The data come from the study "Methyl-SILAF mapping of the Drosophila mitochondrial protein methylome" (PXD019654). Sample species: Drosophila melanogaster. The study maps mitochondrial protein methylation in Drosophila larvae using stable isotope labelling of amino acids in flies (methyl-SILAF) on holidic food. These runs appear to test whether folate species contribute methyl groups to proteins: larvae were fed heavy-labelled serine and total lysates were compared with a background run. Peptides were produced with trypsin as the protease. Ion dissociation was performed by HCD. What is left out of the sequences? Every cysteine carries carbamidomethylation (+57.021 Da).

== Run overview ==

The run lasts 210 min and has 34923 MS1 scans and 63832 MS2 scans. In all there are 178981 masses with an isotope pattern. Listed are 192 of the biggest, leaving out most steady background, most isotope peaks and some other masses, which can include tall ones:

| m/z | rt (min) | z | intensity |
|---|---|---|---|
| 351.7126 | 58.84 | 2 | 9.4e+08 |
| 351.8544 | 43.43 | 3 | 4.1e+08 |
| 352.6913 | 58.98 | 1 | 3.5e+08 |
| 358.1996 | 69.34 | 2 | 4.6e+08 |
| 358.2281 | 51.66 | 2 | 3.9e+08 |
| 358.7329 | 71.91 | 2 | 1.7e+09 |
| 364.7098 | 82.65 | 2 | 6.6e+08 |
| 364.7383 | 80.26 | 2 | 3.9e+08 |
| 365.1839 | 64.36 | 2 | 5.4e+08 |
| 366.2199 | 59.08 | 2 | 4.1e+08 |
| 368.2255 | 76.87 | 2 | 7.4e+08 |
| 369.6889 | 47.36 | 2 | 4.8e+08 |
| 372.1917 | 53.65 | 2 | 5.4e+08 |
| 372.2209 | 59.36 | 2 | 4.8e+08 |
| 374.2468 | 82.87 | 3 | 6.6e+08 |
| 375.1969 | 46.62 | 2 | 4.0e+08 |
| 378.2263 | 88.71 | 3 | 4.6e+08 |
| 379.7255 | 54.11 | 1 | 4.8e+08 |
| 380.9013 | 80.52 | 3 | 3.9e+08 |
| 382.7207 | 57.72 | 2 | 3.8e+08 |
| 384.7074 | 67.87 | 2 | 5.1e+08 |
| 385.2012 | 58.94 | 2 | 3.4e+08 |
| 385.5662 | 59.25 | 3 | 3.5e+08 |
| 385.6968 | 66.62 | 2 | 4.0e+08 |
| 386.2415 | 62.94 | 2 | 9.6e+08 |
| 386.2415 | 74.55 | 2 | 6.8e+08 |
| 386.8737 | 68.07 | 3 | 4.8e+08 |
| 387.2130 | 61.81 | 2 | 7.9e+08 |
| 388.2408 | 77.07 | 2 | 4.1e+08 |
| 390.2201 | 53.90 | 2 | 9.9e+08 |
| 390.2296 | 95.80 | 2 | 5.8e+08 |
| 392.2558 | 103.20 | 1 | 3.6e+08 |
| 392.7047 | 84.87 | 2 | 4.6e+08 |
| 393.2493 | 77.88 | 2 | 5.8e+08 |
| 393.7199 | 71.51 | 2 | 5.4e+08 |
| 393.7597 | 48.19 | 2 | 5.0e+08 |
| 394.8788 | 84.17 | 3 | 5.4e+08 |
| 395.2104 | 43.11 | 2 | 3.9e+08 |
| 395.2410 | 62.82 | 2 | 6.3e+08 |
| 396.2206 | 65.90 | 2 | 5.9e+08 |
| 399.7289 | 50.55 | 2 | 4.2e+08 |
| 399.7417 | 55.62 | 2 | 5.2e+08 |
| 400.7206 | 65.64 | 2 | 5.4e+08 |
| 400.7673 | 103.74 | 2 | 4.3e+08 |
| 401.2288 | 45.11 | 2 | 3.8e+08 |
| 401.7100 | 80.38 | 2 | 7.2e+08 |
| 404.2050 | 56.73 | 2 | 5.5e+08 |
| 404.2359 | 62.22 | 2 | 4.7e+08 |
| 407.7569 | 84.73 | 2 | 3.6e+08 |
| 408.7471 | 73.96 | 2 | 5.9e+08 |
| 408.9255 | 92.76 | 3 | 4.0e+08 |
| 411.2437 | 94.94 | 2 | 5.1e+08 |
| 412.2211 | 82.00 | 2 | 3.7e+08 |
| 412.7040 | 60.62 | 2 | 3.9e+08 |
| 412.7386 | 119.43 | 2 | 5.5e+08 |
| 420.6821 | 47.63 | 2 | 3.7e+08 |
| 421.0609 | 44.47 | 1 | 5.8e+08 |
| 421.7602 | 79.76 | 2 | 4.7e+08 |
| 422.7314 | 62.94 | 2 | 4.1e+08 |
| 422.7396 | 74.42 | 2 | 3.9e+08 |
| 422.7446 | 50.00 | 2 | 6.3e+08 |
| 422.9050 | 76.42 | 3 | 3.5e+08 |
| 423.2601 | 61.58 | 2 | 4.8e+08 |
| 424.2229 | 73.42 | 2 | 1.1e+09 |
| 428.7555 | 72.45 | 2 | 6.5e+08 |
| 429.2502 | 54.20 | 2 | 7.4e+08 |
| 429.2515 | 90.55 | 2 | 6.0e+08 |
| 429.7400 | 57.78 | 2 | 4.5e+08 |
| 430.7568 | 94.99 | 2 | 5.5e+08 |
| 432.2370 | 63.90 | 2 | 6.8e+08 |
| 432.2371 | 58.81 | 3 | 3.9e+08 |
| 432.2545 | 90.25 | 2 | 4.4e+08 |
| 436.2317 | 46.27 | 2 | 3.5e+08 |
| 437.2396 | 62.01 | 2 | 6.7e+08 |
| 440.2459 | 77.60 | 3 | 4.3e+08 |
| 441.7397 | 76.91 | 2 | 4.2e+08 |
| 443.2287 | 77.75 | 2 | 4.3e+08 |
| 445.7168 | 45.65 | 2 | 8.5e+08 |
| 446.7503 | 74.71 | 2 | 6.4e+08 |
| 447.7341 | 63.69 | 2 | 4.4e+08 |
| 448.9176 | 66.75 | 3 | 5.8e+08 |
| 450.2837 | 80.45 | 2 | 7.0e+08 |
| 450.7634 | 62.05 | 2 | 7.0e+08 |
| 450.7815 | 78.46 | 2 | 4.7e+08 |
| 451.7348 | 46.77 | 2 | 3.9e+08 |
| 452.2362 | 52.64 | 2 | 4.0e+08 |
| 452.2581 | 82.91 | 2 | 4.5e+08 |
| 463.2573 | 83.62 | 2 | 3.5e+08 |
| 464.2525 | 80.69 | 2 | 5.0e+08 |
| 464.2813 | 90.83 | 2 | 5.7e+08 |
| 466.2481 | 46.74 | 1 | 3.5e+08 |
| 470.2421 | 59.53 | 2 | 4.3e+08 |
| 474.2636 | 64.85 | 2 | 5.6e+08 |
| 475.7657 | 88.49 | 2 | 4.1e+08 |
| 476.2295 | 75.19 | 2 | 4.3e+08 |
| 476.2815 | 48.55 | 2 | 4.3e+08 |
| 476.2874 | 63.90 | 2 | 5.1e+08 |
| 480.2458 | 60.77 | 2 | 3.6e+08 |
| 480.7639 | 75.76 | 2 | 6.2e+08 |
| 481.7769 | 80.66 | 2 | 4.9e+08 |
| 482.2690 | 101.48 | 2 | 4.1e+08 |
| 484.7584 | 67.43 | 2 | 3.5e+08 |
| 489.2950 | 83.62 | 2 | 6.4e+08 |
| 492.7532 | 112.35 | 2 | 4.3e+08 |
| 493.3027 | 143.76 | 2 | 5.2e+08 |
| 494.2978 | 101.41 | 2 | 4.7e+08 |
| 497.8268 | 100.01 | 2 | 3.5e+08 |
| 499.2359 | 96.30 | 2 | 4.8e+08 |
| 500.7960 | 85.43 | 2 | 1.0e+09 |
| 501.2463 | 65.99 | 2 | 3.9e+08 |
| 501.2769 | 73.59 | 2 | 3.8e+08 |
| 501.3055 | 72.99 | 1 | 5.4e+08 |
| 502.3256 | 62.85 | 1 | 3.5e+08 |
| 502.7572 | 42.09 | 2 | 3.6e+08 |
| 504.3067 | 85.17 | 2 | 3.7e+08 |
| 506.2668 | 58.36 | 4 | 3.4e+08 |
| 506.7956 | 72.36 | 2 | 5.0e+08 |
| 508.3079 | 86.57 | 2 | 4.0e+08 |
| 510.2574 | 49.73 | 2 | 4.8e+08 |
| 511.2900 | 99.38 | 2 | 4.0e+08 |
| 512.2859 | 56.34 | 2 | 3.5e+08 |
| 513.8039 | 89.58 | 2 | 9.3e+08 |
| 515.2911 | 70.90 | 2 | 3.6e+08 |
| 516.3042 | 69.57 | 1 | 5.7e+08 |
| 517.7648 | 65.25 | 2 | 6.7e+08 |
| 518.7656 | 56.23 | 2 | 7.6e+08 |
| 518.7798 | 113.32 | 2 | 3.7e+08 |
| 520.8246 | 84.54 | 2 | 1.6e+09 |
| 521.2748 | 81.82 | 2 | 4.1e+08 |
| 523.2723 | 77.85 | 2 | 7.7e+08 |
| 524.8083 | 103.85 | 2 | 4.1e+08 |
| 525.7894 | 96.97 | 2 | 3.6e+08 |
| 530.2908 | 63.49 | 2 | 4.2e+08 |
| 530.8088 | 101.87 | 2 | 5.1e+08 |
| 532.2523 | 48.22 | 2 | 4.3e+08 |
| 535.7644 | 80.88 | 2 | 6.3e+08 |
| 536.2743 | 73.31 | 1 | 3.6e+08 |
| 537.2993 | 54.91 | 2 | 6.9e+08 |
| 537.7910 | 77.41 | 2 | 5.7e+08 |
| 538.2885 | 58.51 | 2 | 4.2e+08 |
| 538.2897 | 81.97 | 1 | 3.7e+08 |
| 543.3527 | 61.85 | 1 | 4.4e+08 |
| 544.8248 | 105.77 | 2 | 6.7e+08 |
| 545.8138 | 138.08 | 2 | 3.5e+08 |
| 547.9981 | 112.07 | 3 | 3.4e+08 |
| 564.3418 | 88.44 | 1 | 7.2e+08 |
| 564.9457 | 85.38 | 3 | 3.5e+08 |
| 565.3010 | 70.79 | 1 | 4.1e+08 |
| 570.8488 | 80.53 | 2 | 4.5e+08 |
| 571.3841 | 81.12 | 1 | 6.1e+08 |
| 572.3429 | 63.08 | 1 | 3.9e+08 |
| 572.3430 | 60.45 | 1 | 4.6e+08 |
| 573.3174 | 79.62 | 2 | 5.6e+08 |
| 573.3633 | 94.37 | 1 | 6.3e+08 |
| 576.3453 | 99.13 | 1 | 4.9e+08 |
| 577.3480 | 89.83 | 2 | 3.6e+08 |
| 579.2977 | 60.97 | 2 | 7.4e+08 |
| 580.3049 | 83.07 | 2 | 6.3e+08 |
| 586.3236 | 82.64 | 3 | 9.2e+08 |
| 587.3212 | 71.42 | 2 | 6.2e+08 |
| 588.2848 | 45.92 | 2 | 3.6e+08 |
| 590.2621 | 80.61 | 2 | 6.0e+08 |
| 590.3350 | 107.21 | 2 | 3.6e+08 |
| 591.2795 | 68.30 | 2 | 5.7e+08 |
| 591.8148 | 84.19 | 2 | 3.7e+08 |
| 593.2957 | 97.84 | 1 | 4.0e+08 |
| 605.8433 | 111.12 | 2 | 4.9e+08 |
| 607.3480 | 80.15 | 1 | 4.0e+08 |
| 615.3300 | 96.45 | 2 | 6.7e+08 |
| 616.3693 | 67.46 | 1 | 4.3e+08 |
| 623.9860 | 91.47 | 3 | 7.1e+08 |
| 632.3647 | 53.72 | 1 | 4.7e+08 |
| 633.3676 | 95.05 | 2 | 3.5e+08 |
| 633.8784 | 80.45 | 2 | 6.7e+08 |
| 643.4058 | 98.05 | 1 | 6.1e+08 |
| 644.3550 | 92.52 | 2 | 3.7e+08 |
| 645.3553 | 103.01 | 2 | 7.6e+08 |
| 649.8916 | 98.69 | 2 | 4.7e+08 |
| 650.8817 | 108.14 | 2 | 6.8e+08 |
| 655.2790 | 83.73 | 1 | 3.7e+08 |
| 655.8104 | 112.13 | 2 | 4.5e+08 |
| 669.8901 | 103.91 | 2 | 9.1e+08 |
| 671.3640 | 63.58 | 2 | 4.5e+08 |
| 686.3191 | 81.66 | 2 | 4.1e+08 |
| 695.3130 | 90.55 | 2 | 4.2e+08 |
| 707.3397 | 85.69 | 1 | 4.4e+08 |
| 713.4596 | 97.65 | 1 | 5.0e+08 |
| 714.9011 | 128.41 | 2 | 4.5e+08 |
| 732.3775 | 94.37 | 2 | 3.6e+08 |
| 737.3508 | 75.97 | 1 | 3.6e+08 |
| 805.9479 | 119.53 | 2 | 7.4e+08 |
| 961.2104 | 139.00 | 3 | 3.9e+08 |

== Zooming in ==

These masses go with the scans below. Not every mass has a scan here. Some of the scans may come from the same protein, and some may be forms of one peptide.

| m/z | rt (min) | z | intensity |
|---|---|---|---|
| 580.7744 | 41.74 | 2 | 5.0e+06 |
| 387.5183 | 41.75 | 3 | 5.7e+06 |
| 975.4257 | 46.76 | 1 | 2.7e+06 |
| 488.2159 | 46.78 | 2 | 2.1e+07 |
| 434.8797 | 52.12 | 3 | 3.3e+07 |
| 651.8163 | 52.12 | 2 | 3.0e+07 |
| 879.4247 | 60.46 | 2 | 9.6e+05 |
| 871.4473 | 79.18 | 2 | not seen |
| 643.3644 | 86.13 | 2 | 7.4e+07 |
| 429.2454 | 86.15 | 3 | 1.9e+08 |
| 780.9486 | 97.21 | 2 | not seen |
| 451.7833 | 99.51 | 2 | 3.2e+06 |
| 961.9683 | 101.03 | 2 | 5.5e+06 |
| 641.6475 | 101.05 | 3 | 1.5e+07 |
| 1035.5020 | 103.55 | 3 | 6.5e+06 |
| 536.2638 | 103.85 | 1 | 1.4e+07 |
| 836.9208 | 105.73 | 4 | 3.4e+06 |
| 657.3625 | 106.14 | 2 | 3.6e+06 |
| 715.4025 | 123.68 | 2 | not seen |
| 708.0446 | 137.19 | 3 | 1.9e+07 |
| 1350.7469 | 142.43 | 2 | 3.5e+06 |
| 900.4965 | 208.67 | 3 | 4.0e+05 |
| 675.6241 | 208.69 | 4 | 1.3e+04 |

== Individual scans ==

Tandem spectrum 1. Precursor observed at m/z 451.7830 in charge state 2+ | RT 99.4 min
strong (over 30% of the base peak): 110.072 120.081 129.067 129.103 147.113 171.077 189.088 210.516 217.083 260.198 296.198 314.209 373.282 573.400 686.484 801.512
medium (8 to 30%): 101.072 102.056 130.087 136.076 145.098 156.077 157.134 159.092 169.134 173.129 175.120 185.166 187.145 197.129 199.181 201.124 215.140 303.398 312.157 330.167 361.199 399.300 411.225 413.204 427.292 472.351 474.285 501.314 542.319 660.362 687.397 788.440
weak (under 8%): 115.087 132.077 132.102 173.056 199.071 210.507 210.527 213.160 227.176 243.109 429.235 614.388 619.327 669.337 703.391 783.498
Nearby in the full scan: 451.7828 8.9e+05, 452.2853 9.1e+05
Call: TDLTVLIK
Assignment confidence: near certain, 99%
Other candidates: none
Ion assignments: 129.103 -> y1-H2O, 130.087 -> y1-NH3, 147.113 -> y1, 189.088 -> a2, 199.071 -> b2-H2O, 217.083 -> b2, 260.198 -> y2, 296.198 -> internal LTV-H2O, 312.157 -> b3-H2O, 314.209 -> internal LTV, 330.167 -> b3, 373.282 -> y3, 413.204 -> b4-H2O, 427.292 -> internal LTVL, 429.235 -> internal DLTV, 472.351 -> y4, 573.400 -> y5, 686.484 -> y6, 783.498 -> y7-H2O, 801.512 -> y7

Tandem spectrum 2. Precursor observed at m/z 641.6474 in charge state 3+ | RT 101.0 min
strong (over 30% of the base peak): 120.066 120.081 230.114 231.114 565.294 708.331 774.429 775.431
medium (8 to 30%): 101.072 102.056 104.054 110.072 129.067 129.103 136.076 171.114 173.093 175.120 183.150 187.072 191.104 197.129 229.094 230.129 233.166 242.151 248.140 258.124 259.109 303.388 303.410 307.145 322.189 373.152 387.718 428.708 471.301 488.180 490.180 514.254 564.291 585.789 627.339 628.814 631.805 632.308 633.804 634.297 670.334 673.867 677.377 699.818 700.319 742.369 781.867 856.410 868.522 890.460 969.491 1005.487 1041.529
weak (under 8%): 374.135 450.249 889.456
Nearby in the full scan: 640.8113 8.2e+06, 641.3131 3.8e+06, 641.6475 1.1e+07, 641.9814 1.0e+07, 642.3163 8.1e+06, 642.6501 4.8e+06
Call: YRGHLDNISNNMFIGAT
Assignment confidence: near certain, 99%
Other candidates: none
Ion assignments: 102.056 -> y1-H2O, 104.054 -> immonium M, 110.072 -> immonium H, 120.066 -> y1, 120.081 -> immonium F, 136.076 -> immonium Y, 173.093 -> y2-H2O, 191.104 -> y2, 230.114 -> y3-H2O, 242.151 -> internal IGA, 428.708 -> b7 2+, 514.254 -> b4, 585.789 -> b10 2+, 627.339 -> b5, 633.804 -> b11-H2O 2+, 634.297 -> b11-NH3 2+, 699.818 -> b12-NH3 2+, 700.319 -> b12-NH3 2+ 13C, 708.331 -> b12 2+, 742.369 -> b6, 781.867 -> b13 2+, 856.410 -> b7, 969.491 -> b8

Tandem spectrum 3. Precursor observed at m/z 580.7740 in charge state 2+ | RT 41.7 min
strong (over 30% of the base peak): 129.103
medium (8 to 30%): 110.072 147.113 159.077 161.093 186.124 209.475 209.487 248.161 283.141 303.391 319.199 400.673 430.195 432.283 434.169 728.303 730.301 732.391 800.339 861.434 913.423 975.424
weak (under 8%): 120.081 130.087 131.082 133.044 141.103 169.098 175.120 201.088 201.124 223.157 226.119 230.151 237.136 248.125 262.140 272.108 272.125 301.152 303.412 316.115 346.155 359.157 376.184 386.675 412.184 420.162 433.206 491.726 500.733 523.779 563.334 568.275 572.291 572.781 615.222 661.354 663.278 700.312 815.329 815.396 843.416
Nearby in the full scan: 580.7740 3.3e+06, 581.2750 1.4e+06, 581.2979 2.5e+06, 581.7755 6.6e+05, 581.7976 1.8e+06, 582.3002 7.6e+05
Call: GKCTTDHISAA
Assignment confidence: near certain, 99%
Other candidates: none
Ion assignments: 110.072 -> immonium H, 133.044 -> immonium C(cam), 161.093 -> y2, 169.098 -> b2-NH3, 186.124 -> b2, 248.125 -> y3, 346.155 -> b3, 400.673 -> b7 2+, 491.726 -> b9-H2O 2+, 500.733 -> b9 2+, 663.278 -> b6, 800.339 -> b7, 815.396 -> y8, 913.423 -> b8, 975.424 -> y9

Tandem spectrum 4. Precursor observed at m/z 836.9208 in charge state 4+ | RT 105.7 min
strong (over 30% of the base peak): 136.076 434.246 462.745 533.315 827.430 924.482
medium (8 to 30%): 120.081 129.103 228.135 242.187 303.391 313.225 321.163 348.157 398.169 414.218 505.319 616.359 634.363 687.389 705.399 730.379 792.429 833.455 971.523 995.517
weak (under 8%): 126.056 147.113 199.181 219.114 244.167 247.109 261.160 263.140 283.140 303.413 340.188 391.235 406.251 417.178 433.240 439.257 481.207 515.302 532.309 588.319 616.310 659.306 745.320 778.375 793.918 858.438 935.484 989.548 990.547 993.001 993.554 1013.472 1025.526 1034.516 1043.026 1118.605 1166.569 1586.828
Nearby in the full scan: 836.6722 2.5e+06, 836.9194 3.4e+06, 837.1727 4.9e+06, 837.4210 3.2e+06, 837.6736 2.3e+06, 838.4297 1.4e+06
Call: LKAPFGDELPAKGFDPGQDTYTAPPPSGENVK as its M+1 isotope
Assignment confidence: very likely, 85%
Other candidates: none of these [long shot, 15%]
Ion assignments: 120.081 -> immonium F, 129.103 -> y1-H2O, 136.076 -> immonium Y, 147.113 -> y1, 242.187 -> b2, 283.140 -> internal PGQ, 313.225 -> b3, 340.188 -> internal ELP, 398.169 -> internal DPGQ, 414.218 -> y8 2+, 417.178 -> internal PFGD, 462.745 -> y9 2+, 616.310 -> internal PAKGFD, 634.363 -> b12 2+, 659.306 -> internal PFGDEL, 730.379 -> y7, 793.918 -> b15 2+, 827.430 -> y8, 858.438 -> b8, 924.482 -> y9, 971.523 -> b9, 995.517 -> y10, 1034.516 -> b20-NH3 2+, 1043.026 -> b20 2+, 1166.569 -> b22-NH3 2+, 1586.828 -> b15

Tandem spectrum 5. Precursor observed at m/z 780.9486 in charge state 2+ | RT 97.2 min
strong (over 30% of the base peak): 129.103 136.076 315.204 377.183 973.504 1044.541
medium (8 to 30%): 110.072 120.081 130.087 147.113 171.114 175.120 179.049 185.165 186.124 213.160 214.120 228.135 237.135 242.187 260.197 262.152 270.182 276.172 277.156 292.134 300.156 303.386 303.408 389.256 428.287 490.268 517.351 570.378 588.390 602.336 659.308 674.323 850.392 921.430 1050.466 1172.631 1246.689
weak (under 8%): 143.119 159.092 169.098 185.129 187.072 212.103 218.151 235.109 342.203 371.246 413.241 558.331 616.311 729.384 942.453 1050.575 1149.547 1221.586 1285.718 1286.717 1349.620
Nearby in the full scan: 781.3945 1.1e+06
Call: FKLKAPFGDELPAK
Assignment confidence: near certain, 99%
Other candidates: none
Ion assignments: 120.081 -> immonium F, 129.103 -> y1-H2O, 130.087 -> y1-NH3, 147.113 -> y1, 218.151 -> y2, 276.172 -> b2, 315.204 -> y3, 371.246 -> b3-H2O, 389.256 -> b3, 428.287 -> y4, 517.351 -> b4, 570.378 -> b5-H2O, 588.390 -> b5, 659.308 -> internal PFGDEL, 729.384 -> y7, 973.504 -> y9, 1044.541 -> y10, 1172.631 -> y11, 1246.689 -> b11, 1285.718 -> y12, 1286.717 -> y12 13C

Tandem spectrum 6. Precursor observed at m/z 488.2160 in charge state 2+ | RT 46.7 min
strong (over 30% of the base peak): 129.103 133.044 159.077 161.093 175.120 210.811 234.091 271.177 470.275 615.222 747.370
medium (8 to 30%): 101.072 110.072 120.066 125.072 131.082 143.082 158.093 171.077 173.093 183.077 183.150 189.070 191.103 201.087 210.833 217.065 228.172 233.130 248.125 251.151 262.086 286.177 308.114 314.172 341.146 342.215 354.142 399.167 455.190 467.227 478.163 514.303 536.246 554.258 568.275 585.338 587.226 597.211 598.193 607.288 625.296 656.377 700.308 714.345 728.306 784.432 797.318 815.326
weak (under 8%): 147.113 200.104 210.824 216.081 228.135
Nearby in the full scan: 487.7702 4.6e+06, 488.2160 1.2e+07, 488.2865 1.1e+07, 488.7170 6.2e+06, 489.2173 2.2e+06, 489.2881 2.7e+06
Compared with scan 3, this peptide measures about 185.12 Da lighter. Recurring here: scan 3's y2 and y3. Shifted by that mass, divided by the ion's charge: that scan's b6 to 478.163 (b4 here), b7 to 615.222 (b5 here), b7 2+ to 308.114 (b5 2+ here), b8 to 728.306 (b6 here).
Call: CTTDHISAA
Assignment confidence: near certain, 98%
Other candidates: none
Ion assignments: 110.072 -> immonium H, 133.044 -> a1, 143.082 -> y2-H2O, 161.093 -> y2, 234.091 -> a2, 248.125 -> y3, 262.086 -> b2, 308.114 -> b5 2+, 354.142 -> internal TDH, 399.167 -> b7-H2O 2+, 455.190 -> internal TTDH, 467.227 -> internal TDHI, 478.163 -> b4, 587.226 -> a5, 597.211 -> b5-H2O, 615.222 -> b5, 700.308 -> a6, 714.345 -> y7, 728.306 -> b6

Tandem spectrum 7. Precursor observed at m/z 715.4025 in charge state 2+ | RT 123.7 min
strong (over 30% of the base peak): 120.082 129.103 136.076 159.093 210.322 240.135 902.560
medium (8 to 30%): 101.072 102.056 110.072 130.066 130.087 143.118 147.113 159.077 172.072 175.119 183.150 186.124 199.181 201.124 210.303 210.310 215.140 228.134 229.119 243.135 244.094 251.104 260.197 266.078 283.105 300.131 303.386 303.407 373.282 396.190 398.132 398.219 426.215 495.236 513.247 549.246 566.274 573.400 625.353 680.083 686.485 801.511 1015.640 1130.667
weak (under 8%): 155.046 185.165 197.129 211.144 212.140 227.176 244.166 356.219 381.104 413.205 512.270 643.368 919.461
Against scan 1, the neutral mass is about 527.24 Da heavier. The peaks in common include scan 1's y1, y2, y3, y5, y6 and y7.
Call: NGQDLTDLTVLIK
Assignment confidence: near certain, 99%
Other candidates: none
Ion assignments: 101.072 -> immonium Q, 129.103 -> y1-H2O, 130.087 -> y1-NH3, 147.113 -> y1, 155.046 -> b2-NH3, 172.072 -> b2, 260.197 -> y2, 283.105 -> b3-NH3, 300.131 -> b3, 373.282 -> y3, 398.132 -> b4-NH3, 573.400 -> y5, 686.485 -> y6, 801.511 -> y7, 902.560 -> y8, 1015.640 -> y9, 1130.667 -> y10

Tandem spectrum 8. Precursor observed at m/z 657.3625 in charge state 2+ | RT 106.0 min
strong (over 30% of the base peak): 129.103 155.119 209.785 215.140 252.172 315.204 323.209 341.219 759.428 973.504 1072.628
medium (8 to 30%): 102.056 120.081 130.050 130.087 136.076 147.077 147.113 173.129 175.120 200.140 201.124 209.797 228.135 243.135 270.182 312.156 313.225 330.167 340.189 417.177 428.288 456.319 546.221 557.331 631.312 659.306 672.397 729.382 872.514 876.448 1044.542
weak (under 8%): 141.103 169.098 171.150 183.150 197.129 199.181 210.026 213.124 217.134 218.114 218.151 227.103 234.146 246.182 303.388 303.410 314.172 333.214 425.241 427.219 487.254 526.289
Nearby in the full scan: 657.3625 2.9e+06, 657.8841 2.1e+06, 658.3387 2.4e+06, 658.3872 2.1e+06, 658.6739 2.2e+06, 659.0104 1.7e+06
Relative to scan 5, the neutral mass is about 247.17 Da lighter. The peaks in common include scan 5's y1, y2, y3, y4, y7, y9 and y10. Moved by the same mass: that scan's b4 to 270.182 (b2 here), b5 to 341.219 (b3 here).
Call: [+27.9949]-LKAPFGDELPAK
Assignment confidence: very likely, 90%
Other candidates: none
Ion assignments: 102.056 -> immonium E, 120.081 -> immonium F, 129.103 -> y1-H2O, 130.087 -> y1-NH3, 147.113 -> y1, 200.140 -> y2-H2O, 201.124 -> y2-NH3, 218.151 -> y2, 252.172 -> b2-H2O, 270.182 -> b2, 313.225 -> a3, 315.204 -> y3, 323.209 -> b3-H2O, 340.189 -> internal ELP, 341.219 -> b3, 417.177 -> internal PFGD, 428.288 -> y4, 487.254 -> y9 2+, 546.221 -> internal PFGDE, 557.331 -> y5, 659.306 -> internal PFGDEL, 729.382 -> y7, 876.448 -> y8, 973.504 -> y9, 1044.542 -> y10

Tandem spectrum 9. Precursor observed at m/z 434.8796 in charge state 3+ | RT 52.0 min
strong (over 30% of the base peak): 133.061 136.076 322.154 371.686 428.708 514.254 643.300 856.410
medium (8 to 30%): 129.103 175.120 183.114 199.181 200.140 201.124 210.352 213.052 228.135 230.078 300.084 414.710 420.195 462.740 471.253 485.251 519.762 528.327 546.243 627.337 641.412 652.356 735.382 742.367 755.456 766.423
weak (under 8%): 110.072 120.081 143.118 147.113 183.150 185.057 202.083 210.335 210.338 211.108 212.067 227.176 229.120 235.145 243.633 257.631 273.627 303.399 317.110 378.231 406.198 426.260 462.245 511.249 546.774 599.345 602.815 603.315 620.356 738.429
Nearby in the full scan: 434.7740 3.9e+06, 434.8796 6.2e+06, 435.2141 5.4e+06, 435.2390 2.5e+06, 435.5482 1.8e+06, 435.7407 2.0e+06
Against scan 2, this peptide measures about 620.30 Da lighter. Recurring here: that scan's b4, b5, b6, b7 and b7 2+.
Call: YRGHLDNISNN
Assignment confidence: near certain, 99%
Other candidates: none
Ion assignments: 110.072 -> immonium H, 133.061 -> y1, 136.076 -> immonium Y, 230.078 -> y2-NH3, 257.631 -> b4 2+, 317.110 -> y3-NH3, 371.686 -> b6 2+, 420.195 -> b7-NH3 2+, 428.708 -> b7 2+, 485.251 -> b8 2+, 514.254 -> b4, 519.762 -> b9-H2O 2+, 599.345 -> a5, 627.337 -> b5, 742.367 -> b6, 856.410 -> b7

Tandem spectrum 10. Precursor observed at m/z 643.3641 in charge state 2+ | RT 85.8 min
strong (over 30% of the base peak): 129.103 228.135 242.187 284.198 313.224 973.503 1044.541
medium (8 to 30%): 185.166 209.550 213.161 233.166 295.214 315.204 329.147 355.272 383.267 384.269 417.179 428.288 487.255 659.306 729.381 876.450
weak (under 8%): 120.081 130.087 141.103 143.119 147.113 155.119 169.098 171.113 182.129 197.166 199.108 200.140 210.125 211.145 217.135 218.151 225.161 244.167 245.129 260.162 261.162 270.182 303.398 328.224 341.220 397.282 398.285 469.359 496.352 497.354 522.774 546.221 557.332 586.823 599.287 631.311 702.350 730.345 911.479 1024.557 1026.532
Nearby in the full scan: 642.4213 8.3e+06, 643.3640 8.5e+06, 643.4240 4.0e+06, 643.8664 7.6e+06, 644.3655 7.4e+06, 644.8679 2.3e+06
Compared with scan 8, the neutral mass is about 28.00 Da lighter. Shared peaks include that scan's y2, y3, y4, y5, y8, y9, y9 2+ and y10. Shifted by that mass: that scan's b2 to 242.187, b3 to 313.224.
Call: LKAPFGDELPAK
Assignment confidence: near certain, 99%
Other candidates: none
Ion assignments: 120.081 -> immonium F, 129.103 -> y1-H2O, 130.087 -> y1-NH3, 147.113 -> y1, 200.140 -> y2-H2O, 218.151 -> y2, 225.161 -> b2-NH3, 242.187 -> b2, 295.214 -> b3-H2O, 313.224 -> b3, 315.204 -> y3, 417.179 -> internal PFGD, 428.288 -> y4, 487.255 -> y9 2+, 522.774 -> y10 2+, 546.221 -> internal PFGDE, 557.332 -> y5, 586.823 -> y11 2+, 659.306 -> internal PFGDEL, 876.450 -> y8, 973.503 -> y9, 1026.532 -> y10-H2O, 1044.541 -> y10

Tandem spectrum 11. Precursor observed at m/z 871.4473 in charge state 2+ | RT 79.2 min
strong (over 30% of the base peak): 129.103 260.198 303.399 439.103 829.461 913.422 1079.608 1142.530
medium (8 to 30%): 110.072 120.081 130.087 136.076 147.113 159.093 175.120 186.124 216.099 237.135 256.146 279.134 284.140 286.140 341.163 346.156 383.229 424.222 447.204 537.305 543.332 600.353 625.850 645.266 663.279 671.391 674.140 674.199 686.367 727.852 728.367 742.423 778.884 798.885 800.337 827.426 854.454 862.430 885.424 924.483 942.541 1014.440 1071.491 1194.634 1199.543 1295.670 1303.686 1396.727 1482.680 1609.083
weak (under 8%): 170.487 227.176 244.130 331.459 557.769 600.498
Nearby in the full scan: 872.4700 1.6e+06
Relative to scan 3, the neutral mass is about 581.35 Da heavier. Shared peaks include scan 3's b2, b3, b6, b7 and b8. Shifted by that mass: scan 3's y2 to 742.423 (y7 here), y3 to 829.461 (y8 here), y8 to 1396.727 (y13 here).
Call: GKCTTDHISAAGPWLK
Assignment confidence: very likely, 90%
Other candidates: none
Ion assignments: 110.072 -> immonium H, 129.103 -> y1-H2O, 130.087 -> y1-NH3, 147.113 -> y1, 159.093 -> immonium W, 186.124 -> b2, 256.146 -> internal PW-CO, 260.198 -> y2, 284.140 -> internal PW, 341.163 -> internal GPW, 346.156 -> b3, 447.204 -> b4, 543.332 -> y4, 600.353 -> y5, 645.266 -> b6-H2O, 663.279 -> b6, 671.391 -> y6, 742.423 -> y7, 778.884 -> y14 2+, 800.337 -> b7, 829.461 -> y8, 862.430 -> precursor-H2O 2+, 885.424 -> a8, 913.422 -> b8, 942.541 -> y9, 1071.491 -> b10, 1079.608 -> y10, 1142.530 -> b11, 1194.634 -> y11, 1199.543 -> b12, 1295.670 -> y12, 1396.727 -> y13, 1482.680 -> b14

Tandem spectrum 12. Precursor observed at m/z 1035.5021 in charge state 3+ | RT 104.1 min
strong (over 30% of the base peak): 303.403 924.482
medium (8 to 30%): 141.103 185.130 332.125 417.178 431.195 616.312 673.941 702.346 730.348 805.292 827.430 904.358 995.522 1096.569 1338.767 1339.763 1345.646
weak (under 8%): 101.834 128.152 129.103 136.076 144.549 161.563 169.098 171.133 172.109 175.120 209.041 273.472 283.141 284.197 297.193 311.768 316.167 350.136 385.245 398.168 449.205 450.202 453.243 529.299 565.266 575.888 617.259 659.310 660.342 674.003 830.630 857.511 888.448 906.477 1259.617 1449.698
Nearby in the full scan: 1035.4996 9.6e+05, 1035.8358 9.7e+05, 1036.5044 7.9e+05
Call: APFGDELPAKGFDPGQDTYTAPPPSGENVK as its M+2 isotope
Assignment confidence: very likely, 90%
Other candidates: none
Ion assignments: 129.103 -> y1-H2O, 136.076 -> immonium Y, 141.103 -> a2, 169.098 -> b2, 283.141 -> internal PGQ, 297.193 -> internal PAK, 316.167 -> b3, 398.168 -> internal DPGQ, 417.178 -> internal PFGD, 565.266 -> internal PPPSGE, 616.312 -> internal PAKGFD, 617.259 -> b6, 659.310 -> internal PFGDEL, 702.346 -> a7, 730.348 -> b7, 827.430 -> y8, 906.477 -> y9-H2O, 924.482 -> y9, 995.522 -> y10, 1096.569 -> y11, 1345.646 -> b13

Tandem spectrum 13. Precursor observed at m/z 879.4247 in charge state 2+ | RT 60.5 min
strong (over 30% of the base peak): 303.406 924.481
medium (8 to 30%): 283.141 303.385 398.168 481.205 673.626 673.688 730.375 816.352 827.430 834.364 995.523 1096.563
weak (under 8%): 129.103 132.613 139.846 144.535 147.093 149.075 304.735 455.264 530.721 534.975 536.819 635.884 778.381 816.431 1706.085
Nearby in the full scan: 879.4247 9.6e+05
Call: PGQDTYTAPPPSGENVK
Assignment confidence: very likely, 90%
Other candidates: none
Ion assignments: 129.103 -> y1-H2O, 283.141 -> b3, 398.168 -> b4, 481.205 -> b5-H2O, 730.375 -> y7, 816.352 -> b8-H2O, 827.430 -> y8, 834.364 -> b8, 924.481 -> y9, 995.523 -> y10, 1096.563 -> y11

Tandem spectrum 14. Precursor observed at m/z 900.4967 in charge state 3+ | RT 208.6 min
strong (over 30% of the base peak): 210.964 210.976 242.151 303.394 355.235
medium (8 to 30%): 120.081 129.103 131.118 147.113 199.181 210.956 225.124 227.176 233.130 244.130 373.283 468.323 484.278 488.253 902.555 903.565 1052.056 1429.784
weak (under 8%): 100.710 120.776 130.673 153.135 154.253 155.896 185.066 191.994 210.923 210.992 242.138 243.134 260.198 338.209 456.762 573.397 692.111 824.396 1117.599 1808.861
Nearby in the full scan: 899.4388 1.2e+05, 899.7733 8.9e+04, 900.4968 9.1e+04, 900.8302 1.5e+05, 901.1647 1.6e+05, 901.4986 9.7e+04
Relative to scan 7, this peptide measures about 1269.68 Da heavier. Recurring here: that scan's y1, y2, y3, y5 and y8.
Call: LQLLEPFDKWNGQDLTDLTVLIK
Assignment confidence: very likely, 90%
Other candidates: none
Ion assignments: 120.081 -> immonium F, 129.103 -> y1-H2O, 147.113 -> y1, 225.124 -> b2-NH3, 242.151 -> b2, 260.198 -> y2, 338.209 -> b3-NH3, 355.235 -> b3, 373.283 -> y3, 468.323 -> b4, 484.278 -> internal QLLE, 488.253 -> internal PFDK, 573.397 -> y5, 902.555 -> y8, 1052.056 -> y18 2+, 1429.784 -> y13

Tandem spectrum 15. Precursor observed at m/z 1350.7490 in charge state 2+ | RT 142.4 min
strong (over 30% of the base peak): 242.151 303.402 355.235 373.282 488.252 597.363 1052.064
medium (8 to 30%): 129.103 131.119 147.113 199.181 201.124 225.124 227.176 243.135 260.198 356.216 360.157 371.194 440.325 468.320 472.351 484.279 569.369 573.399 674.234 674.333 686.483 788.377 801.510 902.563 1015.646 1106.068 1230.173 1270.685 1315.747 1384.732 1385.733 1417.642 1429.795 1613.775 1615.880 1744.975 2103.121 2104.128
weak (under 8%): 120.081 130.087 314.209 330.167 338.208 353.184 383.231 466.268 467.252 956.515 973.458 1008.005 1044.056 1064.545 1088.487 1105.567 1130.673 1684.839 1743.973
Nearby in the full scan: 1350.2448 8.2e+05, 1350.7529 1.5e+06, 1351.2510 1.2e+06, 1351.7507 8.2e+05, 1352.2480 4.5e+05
Call: LQLLEPFDKWNGQDLTDLTVLIK as its M+1 isotope
Assignment confidence: near certain, 99%
Other candidates: none
Ion assignments: 120.081 -> immonium F, 129.103 -> y1-H2O, 130.087 -> y1-NH3, 147.113 -> y1, 199.181 -> internal LL-CO, 201.124 -> internal TV, 225.124 -> b2-NH3, 227.176 -> internal LL, 242.151 -> b2, 243.135 -> internal LE, 260.198 -> y2, 314.209 -> internal LTV, 330.167 -> internal DLT, 338.208 -> b3-NH3, 355.235 -> b3, 356.216 -> internal LLE, 360.157 -> internal PFD, 373.282 -> y3, 440.325 -> a4, 468.320 -> b4, 472.351 -> y4, 484.279 -> internal QLLE, 488.252 -> internal PFDK, 569.369 -> a5, 573.399 -> y5, 597.363 -> b5, 674.333 -> internal PFDKW, 686.483 -> y6, 788.377 -> internal PFDKWN, 801.510 -> y7, 902.563 -> y8, 956.515 -> b8, 1015.646 -> y9, 1052.064 -> y18 2+, 1105.567 -> b19-H2O 2+, 1106.068 -> b19-H2O 2+ 13C, 1130.673 -> y10, 1270.685 -> b10, 1315.747 -> y12, 1384.732 -> b11, 1385.733 -> b11 13C, 1429.795 -> y13, 1615.880 -> y14, 1684.839 -> b14, 1743.973 -> y15, 1744.975 -> y15 13C, 2103.121 -> y18, 2104.128 -> y18 13C

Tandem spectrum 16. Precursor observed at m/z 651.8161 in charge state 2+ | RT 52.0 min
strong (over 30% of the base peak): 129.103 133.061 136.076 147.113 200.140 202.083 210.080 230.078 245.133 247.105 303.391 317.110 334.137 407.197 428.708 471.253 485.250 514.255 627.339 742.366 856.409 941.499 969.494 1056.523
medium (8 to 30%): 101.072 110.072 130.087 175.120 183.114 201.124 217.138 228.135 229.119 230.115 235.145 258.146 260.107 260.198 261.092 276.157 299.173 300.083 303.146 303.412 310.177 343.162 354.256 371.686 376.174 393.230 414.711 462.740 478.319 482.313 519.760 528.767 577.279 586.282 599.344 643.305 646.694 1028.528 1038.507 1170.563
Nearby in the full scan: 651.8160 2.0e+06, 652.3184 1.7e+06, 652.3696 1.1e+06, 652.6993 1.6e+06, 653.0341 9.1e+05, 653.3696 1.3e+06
The same neutral mass as scan 9, in a different charge state and at about the same time. Recurring here: that scan's b4, b5, b6, b6 2+, b7, b7 2+, b8 2+ and y1.
Call: YRGHLDNISNN
Assignment confidence: near certain, 99%
Other candidates: none
Ion assignments: 110.072 -> immonium H, 133.061 -> y1, 136.076 -> immonium Y, 183.114 -> internal IS-H2O, 200.140 -> internal NI-CO, 201.124 -> internal IS, 202.083 -> internal SN, 228.135 -> internal NI, 229.119 -> internal LD, 230.078 -> y2-NH3, 247.105 -> y2, 303.146 -> b2-NH3, 317.110 -> y3-NH3, 334.137 -> y3, 343.162 -> internal LDN, 371.686 -> b6 2+, 428.708 -> b7 2+, 485.250 -> b8 2+, 514.255 -> b4, 519.760 -> b9-H2O 2+, 528.767 -> b9 2+, 577.279 -> b10-NH3 2+, 599.344 -> a5, 627.339 -> b5, 643.305 -> precursor-NH3 2+, 742.366 -> b6, 856.409 -> b7, 941.499 -> a8, 969.494 -> b8, 1028.528 -> a9, 1038.507 -> b9-H2O, 1056.523 -> b9, 1170.563 -> b10

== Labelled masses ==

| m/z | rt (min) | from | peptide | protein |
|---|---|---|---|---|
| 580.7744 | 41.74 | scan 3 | GKCTTDHISAA | mAcon1 |
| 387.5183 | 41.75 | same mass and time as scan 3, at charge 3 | GKCTTDHISAA | mAcon1 |
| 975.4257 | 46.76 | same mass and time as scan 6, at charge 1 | CTTDHISAA | mAcon1 |
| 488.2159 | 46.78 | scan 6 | CTTDHISAA | mAcon1 |
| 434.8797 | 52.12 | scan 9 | YRGHLDNISNN | mAcon1 |
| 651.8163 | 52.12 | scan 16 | YRGHLDNISNN | mAcon1 |
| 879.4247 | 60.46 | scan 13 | PGQDTYTAPPPSGENVK | mAcon1 |
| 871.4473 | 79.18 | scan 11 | GKCTTDHISAAGPWLK | mAcon1 |
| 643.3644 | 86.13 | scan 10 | LKAPFGDELPAK | mAcon1 |
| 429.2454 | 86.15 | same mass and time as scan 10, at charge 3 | LKAPFGDELPAK | mAcon1 |
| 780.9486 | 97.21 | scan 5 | FKLKAPFGDELPAK | mAcon1 |
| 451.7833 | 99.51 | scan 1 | TDLTVLIK | mAcon1 |
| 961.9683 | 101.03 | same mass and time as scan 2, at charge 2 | YRGHLDNISNNMFIGAT | mAcon1 |
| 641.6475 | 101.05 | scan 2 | YRGHLDNISNNMFIGAT | mAcon1 |
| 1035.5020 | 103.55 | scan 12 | APFGDELPAKGFDPGQDTYTAPPPSGENVK as its M+2 isotope | mAcon1 |
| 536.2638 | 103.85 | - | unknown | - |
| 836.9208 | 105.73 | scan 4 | LKAPFGDELPAKGFDPGQDTYTAPPPSGENVK as its M+1 isotope | mAcon1 |
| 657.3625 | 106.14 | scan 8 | [+27.9949]-LKAPFGDELPAK | mAcon1 |
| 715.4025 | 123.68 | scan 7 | NGQDLTDLTVLIK | mAcon1 |
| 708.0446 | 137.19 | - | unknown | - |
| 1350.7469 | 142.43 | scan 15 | LQLLEPFDKWNGQDLTDLTVLIK as its M+1 isotope | mAcon1 |
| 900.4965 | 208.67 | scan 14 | LQLLEPFDKWNGQDLTDLTVLIK | mAcon1 |
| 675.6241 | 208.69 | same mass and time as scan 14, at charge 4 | LQLLEPFDKWNGQDLTDLTVLIK | mAcon1 |

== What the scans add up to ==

- Scans 1, 2, 3, 4, 5, 6, 7, 8, 9, 10, 11, 12, 13, 14, 15 and 16: 13 peptides of Aconitate hydratase, mitochondrial (mAcon1, Q9VIE8). These scans cover residues 530-563, 573-595 and 598-630 of its 787 residues.